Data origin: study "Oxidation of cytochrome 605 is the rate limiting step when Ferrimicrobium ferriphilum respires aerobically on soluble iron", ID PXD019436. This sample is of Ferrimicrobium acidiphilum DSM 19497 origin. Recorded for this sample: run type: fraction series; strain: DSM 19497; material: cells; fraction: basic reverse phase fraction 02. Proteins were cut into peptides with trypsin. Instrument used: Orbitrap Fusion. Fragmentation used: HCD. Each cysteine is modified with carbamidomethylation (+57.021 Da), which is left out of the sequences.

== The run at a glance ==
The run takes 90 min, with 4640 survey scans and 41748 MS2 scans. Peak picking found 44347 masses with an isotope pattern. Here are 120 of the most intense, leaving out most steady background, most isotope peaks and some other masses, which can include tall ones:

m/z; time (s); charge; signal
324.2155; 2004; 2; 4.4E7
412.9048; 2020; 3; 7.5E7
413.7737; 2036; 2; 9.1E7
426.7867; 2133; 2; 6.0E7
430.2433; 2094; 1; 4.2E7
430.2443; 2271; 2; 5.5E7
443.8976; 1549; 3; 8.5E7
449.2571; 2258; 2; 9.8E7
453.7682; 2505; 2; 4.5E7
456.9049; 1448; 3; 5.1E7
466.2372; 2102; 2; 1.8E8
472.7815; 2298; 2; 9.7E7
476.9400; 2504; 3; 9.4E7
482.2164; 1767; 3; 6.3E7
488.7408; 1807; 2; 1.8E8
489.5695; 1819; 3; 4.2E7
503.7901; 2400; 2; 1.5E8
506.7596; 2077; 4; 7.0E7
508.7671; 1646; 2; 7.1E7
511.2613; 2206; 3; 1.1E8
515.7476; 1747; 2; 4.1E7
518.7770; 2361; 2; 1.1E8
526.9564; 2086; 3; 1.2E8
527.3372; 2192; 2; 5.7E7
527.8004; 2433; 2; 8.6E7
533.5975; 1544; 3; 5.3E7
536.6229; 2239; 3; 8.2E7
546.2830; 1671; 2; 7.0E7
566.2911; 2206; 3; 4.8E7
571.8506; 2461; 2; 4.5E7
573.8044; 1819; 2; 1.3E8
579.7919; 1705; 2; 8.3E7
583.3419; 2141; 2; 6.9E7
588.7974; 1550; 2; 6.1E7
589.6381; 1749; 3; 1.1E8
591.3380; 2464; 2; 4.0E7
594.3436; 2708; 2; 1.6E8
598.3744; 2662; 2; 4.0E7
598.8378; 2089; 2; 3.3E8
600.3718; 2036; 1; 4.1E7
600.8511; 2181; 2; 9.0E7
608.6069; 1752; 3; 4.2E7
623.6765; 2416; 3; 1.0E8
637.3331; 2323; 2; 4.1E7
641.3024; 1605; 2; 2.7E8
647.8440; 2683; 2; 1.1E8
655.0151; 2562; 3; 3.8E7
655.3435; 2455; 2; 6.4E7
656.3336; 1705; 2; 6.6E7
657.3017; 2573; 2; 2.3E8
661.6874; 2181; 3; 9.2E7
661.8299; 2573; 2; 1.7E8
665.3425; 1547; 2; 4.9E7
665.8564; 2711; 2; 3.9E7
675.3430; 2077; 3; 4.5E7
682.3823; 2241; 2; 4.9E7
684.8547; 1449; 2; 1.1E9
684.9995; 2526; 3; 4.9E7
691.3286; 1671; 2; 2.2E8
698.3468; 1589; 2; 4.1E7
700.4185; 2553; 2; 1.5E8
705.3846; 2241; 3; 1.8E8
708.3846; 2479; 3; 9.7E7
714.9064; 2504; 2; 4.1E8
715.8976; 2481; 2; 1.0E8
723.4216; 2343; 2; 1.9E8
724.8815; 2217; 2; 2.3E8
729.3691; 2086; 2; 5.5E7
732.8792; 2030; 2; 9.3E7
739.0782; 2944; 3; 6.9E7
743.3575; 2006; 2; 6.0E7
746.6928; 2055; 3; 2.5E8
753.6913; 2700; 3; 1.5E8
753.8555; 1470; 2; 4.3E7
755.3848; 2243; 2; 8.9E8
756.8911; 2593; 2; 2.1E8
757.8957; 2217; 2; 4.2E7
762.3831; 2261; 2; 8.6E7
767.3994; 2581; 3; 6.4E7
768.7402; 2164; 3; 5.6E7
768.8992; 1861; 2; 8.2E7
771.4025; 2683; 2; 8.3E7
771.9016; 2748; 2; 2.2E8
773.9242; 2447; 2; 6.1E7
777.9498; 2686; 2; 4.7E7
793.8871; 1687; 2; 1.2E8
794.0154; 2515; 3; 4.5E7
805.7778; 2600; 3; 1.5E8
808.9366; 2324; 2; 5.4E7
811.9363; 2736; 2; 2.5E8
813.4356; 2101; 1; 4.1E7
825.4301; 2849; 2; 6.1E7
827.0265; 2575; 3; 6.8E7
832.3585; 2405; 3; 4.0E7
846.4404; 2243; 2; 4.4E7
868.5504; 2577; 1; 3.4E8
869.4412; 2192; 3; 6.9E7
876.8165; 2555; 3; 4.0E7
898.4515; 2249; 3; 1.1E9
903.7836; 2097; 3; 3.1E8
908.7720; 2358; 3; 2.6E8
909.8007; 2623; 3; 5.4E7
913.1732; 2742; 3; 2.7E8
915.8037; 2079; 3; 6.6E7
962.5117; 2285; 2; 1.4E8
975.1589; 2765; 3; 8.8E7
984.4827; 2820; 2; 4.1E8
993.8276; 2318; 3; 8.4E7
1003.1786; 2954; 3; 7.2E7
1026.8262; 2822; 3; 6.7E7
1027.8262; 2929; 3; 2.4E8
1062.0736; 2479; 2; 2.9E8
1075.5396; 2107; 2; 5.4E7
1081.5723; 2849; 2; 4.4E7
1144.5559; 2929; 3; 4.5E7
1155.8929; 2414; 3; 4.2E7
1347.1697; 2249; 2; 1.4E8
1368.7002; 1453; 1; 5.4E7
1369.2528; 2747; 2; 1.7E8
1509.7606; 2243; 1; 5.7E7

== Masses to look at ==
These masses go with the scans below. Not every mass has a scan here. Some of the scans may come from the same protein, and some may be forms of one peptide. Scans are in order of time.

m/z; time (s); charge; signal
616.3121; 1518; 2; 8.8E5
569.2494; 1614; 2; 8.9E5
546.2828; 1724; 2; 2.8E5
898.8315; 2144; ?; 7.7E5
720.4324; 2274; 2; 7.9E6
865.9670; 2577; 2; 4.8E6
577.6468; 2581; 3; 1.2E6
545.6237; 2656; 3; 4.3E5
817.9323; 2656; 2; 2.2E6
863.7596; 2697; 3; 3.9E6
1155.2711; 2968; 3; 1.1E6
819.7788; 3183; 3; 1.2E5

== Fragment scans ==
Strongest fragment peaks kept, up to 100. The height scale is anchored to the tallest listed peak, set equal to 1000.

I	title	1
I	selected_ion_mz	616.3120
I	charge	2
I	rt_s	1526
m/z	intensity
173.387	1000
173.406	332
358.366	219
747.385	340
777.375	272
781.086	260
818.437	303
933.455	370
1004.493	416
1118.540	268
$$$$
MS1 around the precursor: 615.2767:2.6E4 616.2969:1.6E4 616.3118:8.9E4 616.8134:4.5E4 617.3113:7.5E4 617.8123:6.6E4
Labelled peaks: 747.385 y7, 818.437 y8, 933.455 y9, 1004.493 y10, 1118.540 y11
Candidates:
1) INADATGEELAK	good, 90%

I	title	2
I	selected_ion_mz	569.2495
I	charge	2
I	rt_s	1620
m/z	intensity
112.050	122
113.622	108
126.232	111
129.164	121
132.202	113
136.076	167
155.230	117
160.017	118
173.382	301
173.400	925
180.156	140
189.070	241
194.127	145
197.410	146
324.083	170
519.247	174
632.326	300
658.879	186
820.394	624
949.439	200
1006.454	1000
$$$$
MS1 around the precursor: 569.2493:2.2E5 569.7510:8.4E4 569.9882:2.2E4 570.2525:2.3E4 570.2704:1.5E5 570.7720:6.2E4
Labelled peaks: 519.247 y4, 632.326 y5, 820.394 y7, 949.439 y8, 1006.454 y9, 189.070 b2
Candidates:
1) MGEGMLDEQK	firm, 99%

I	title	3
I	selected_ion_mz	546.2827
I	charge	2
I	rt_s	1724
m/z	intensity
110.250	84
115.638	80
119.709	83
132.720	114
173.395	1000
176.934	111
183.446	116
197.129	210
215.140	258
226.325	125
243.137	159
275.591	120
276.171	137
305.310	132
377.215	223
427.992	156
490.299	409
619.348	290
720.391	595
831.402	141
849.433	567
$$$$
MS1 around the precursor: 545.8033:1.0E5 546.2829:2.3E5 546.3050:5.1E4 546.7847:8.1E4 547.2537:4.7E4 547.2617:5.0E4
Labelled peaks: 276.171 y2, 377.215 y3, 490.299 y4, 619.348 y5, 720.391 y6, 849.433 y7, 243.137 b2, 215.140 a2
Candidates:
1) ELETELTTR	firm, 99%

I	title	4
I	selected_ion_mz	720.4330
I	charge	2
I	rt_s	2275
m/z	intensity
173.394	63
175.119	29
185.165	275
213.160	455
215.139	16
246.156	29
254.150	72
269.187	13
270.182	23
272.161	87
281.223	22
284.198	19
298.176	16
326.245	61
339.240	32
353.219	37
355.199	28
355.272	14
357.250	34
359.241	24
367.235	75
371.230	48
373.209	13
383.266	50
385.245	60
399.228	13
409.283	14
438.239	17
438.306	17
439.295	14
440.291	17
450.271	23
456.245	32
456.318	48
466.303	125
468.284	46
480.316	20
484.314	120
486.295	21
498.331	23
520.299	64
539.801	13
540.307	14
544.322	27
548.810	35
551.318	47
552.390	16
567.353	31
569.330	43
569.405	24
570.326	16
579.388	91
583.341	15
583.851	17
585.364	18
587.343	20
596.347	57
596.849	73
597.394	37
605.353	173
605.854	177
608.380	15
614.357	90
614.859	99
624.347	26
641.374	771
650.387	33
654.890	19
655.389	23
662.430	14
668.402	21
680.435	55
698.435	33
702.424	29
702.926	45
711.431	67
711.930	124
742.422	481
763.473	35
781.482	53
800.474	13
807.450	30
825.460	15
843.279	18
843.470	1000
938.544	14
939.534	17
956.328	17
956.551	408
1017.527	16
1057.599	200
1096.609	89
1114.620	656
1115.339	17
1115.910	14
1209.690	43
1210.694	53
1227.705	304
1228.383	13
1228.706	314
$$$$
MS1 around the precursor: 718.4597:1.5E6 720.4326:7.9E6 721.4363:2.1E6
Labelled peaks: 175.119 y1, 246.156 y2, 359.241 y3, 544.322 y5, 641.374 y6, 742.422 y7, 843.470 y8, 956.551 y9, 1057.599 y10, 1114.620 y11, 1227.705 y12, 614.357 y12(2+), 213.160 b2, 326.245 b3, 383.266 b4, 484.314 b5, 597.394 b6, 624.347 y6-NH3, 825.460 y8-H2O, 938.544 y9-H2O, 939.534 y9-NH3, 520.299 y10-H2O(2+), 1096.609 y11-H2O, 548.810 y11-H2O(2+), 1209.690 y12-H2O, 605.353 y12-H2O(2+), 654.890 y13-H2O(2+), 466.303 b5-H2O, 579.388 b6-H2O, 680.435 b7-H2O, 781.482 b8-H2O, 185.165 a2, 355.272 a4, 456.318 a5, 569.405 a6, 711.431 parent-H2O(2+), 215.139 int(TL), 254.150 int(IGT-H2O), 270.182 int(VIG), 272.161 int(IGT), 371.230 int(VIGT), 373.209 int(GTLT), 385.245 int(IGTL), 605.854 y12-H2O(2+)+i, 614.859 y12(2+)+i, 655.389 y13-H2O(2+)+i, 1210.694 y12-H2O+i, 1228.706 y12+i
Candidates:
1) LVIGTLTTPGQLAR	firm, 99%

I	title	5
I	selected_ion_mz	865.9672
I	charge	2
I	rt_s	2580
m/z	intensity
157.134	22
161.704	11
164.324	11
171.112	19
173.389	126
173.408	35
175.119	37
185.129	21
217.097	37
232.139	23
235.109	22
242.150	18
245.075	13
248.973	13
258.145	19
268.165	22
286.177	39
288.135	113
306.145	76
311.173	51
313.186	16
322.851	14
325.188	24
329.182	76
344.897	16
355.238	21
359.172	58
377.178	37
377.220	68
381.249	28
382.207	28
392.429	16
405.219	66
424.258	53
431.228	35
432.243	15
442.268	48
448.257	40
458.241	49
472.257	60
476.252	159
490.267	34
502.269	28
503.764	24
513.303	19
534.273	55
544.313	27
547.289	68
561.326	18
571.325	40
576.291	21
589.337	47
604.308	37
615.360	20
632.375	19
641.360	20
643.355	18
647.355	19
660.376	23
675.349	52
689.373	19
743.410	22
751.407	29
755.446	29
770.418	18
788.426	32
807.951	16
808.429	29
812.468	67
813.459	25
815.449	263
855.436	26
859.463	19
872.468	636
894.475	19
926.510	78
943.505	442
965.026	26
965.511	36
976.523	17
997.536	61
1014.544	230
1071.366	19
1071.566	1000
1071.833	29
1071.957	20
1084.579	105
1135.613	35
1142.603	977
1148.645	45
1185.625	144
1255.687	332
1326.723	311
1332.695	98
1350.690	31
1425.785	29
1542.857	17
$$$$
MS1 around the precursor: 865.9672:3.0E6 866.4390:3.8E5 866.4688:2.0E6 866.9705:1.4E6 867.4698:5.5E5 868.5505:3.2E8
Labelled peaks: 175.119 y1, 534.273 y4, 647.355 y5, 815.449 y7, 872.468 y8, 943.505 y9, 472.257 y9(2+), 1014.544 y10, 1071.566 y11, 1142.603 y12, 1255.687 y13, 1425.785 y15, 235.109 b2, 306.145 b3, 405.219 b4, 476.252 b5, 589.337 b6, 660.376 b7, 788.426 b9, 859.463 b10, 1084.579 b13, 1326.723 b15, 855.436 y8-NH3, 217.097 b2-H2O, 288.135 b3-H2O, 458.241 b5-H2O, 571.325 b6-H2O, 770.418 b9-H2O, 377.220 a4, 448.257 a5, 632.375 a7, 157.134 int(AI-CO), 171.112 int(AV), 185.129 int(AI), 242.150 int(AVA), 258.145 int(SAV), 313.186 int(AIAG), 329.182 int(SAVA), 355.238 int(AVAI)
Candidates:
1) FSAVAIAGAAGPAIEMVR	firm, 99%

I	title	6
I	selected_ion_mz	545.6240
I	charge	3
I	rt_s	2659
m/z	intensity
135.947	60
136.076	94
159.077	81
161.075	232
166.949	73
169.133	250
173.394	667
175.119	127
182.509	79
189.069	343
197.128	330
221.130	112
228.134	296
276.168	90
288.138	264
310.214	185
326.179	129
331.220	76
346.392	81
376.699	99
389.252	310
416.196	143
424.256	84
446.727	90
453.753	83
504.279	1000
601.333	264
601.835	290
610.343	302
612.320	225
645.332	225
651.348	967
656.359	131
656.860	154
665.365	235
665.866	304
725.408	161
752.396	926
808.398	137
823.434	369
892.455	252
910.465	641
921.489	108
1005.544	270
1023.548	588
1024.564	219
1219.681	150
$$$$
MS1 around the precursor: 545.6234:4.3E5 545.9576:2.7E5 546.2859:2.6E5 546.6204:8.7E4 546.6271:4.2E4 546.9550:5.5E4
Labelled peaks: 175.119 y1, 276.168 y2, 389.252 y3, 504.279 y4, 651.348 y5, 326.179 y5(2+), 752.396 y6, 376.699 y6(2+), 823.434 y7, 910.465 y8, 1023.548 y9, 1219.681 y11, 610.343 y11(2+), 189.069 b2, 288.138 b3, 416.196 b4, 612.320 b6, 725.408 b7, 892.455 y8-H2O, 446.727 y8-H2O(2+), 1005.544 y9-H2O, 601.333 y11-H2O(2+), 665.365 y12-H2O(2+), 161.075 a2, 159.077 int(SA), 169.133 int(PV-CO), 197.128 int(PV), 228.134 int(VQ), 310.214 int(PVL), 424.256 int(VQPV), 601.835 y11-H2O(2+)+i, 665.866 y12-H2O(2+)+i
Candidates:
1) GMVQPVLSATFDLTR	firm, 99%

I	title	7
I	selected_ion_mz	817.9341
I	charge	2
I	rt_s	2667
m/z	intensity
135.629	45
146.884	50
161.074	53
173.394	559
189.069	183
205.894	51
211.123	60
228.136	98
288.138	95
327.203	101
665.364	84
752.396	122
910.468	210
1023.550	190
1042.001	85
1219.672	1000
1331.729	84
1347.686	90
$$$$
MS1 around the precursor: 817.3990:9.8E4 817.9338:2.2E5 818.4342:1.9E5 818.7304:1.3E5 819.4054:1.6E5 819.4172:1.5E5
Same neutral mass as scan 6, at another charge and at about the same time. Recurring here: scan 6's b2, b3, y6, y8, y9 and y11.
Labelled peaks: 752.396 y6, 910.468 y8, 1023.550 y9, 1219.672 y11, 189.069 b2, 288.138 b3, 665.364 y12-H2O(2+), 161.074 a2, 228.136 int(VQ)
Candidates:
1) GMVQPVLSATFDLTR	good, 90%

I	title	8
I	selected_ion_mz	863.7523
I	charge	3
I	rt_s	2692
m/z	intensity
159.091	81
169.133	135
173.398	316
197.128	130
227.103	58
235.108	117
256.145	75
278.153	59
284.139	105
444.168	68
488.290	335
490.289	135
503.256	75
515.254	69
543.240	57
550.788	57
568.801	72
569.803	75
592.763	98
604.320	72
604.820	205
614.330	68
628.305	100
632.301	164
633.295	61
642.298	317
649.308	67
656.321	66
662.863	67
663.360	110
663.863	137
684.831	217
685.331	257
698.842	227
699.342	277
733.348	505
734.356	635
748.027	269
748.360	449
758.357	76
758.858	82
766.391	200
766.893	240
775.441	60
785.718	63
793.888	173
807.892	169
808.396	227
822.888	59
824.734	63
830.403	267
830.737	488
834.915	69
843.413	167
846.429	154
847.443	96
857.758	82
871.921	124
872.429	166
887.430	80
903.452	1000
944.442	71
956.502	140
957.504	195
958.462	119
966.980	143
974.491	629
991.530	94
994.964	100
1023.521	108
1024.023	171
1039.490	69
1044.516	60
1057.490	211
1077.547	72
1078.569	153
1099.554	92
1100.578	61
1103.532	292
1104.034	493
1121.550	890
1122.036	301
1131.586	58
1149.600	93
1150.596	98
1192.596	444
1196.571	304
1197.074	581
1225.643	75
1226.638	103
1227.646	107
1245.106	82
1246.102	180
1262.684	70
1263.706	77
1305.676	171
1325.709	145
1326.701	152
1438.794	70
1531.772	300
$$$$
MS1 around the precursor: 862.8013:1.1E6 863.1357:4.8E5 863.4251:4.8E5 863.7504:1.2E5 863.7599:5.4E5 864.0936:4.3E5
Labelled peaks: 503.256 y4, 632.301 y5, 733.348 y6, 846.429 y7, 903.452 y8, 974.491 y9, 1121.550 y10, 1192.596 y11, 1305.676 y12, 1531.772 y14, 766.391 y14(2+), 834.915 y15(2+), 966.980 y17(2+), 1023.521 y18(2+), 1103.532 y19(2+), 1196.571 y20(2+), 1245.106 y21(2+), 830.403 y21(3+), 197.128 b2, 543.240 b4, 656.321 b5, 1057.490 b8, 642.298 b10(2+), 698.842 b11(2+), 734.356 b12(2+), 807.892 b13(2+), 843.413 b14(2+), 871.921 b15(2+), 958.462 y17-NH3(2+), 1039.490 b8-H2O, 633.295 b10-H2O(2+), 169.133 a2, 857.758 parent-NH3(3+), 227.103 int(PE), 256.145 int(PW-CO), 284.139 int(PW), 444.168 int(PWC), 159.091 imm. W, 699.342 b11(2+)+i, 766.893 y14(2+)+i, 808.396 b13(2+)+i, 830.737 y21(3+)+i, 872.429 b15(2+)+i, 1024.023 y18(2+)+i, 1104.034 y19(2+)+i, 1197.074 y20(2+)+i
Candidates:
1) VPWCIYTHPEIAFAGLTEEQAR as its M+1 isotope	good, 90%

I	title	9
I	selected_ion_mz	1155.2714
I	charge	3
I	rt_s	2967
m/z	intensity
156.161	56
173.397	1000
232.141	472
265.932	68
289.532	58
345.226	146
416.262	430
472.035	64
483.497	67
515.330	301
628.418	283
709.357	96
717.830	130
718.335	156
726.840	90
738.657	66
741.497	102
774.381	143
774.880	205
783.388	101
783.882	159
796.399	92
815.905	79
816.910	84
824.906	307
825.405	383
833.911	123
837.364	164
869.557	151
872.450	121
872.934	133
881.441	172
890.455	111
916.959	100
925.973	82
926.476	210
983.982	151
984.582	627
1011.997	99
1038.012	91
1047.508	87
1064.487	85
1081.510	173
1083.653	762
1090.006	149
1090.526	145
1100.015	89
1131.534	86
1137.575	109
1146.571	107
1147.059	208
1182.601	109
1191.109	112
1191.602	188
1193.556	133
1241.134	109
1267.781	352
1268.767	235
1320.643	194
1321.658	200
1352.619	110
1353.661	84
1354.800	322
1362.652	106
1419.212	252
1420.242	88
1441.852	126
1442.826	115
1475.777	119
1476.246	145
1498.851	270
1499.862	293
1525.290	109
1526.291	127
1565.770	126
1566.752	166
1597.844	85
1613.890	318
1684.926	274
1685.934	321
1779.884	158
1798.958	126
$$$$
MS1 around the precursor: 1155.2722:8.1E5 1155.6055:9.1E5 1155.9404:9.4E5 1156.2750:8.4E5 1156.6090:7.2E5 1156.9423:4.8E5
Labelled peaks: 232.141 y2, 345.226 y3, 416.262 y4, 515.330 y5, 628.418 y6, 741.497 y7, 869.557 y8, 984.582 y9, 1083.653 y10, 1267.781 y12, 1354.800 y13, 1441.852 y14, 1498.851 y15, 1613.890 y16, 1684.926 y17, 709.357 b8, 796.399 b9, 1193.556 b13, 726.840 b16(2+), 1565.770 b17, 783.388 b17(2+), 833.911 b18(2+), 1779.884 b19, 890.455 b19(2+), 925.973 b20(2+), 1011.997 b22(2+), 717.830 b16-H2O(2+), 718.335 b16-NH3(2+), 774.381 b17-H2O(2+), 774.880 b17-NH3(2+), 824.906 b18-H2O(2+), 825.405 b18-NH3(2+), 881.441 b19-H2O(2+), 916.959 b20-H2O(2+), 1090.006 b24-H2O(2+), 1090.526 b24-NH3(2+), 1146.571 b25-H2O(2+), 1147.059 b25-NH3(2+), 1353.661 b29-NH3(2+), 1499.862 y15+i, 1685.934 y17+i
Candidates:
1) TGVGVTGHSPNGEGTTLTLADGSSLAVDQIIVAIGR	firm, 99%

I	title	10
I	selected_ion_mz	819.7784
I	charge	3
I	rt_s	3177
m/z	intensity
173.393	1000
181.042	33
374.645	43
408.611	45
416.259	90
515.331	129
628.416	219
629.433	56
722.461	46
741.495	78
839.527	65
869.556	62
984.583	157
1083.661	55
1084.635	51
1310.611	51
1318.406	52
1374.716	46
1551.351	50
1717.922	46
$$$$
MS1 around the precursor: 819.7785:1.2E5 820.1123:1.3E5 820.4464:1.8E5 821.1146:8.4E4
Relative to scan 9, this peptide measures about 1006.48 Da lighter. Shared peaks include scan 9's y4, y5, y6, y7, y8, y9 and y10.
Labelled peaks: 416.259 y4, 515.331 y5, 628.416 y6, 741.495 y7, 869.556 y8, 984.583 y9, 1083.661 y10
Candidates:
1) GEGTTLTLADGSSLAVDQIIVAIGR	good, 90%

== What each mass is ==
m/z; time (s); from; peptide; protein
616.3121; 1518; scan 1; INADATGEELAK; ccr
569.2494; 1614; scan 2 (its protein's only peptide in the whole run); MGEGMLDEQK; DUF2017 domain-containing protein (A0A0D8FR40) (rests on one peptide)
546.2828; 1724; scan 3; ELETELTTR; prcB
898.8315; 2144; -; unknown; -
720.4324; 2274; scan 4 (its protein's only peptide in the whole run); LVIGTLTTPGQLAR; Uncharacterized protein (A0A0D8FQ51) (rests on one peptide)
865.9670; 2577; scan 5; FSAVAIAGAAGPAIEMVR; prcB
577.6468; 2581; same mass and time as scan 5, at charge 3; FSAVAIAGAAGPAIEMVR; prcB
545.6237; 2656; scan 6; GMVQPVLSATFDLTR; ccr
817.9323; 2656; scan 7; GMVQPVLSATFDLTR; ccr
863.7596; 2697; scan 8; VPWCIYTHPEIAFAGLTEEQAR as its M+1 isotope; lpdG
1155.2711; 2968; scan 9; TGVGVTGHSPNGEGTTLTLADGSSLAVDQIIVAIGR; lpdG
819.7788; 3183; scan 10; GEGTTLTLADGSSLAVDQIIVAIGR; lpdG

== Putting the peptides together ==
- Scans 1, 6 and 7: 2 peptides of Crotonyl-CoA reductase (ccr, A0A0D8FTF6). These scans cover residues 9-20 and 382-396 of its 454 residues.
- Scans 3 and 5: 2 peptides of Proteasome subunit beta (prcB, A0A0D8FX72). These scans cover residues 86-103 and 257-265 of its 269 residues.
- Scans 8, 9 and 10: 3 peptides of Dihydrolipoyl dehydrogenase (lpdG, A0A0D8FY79). These scans cover residues 232-267 and 342-363 of its 462 residues.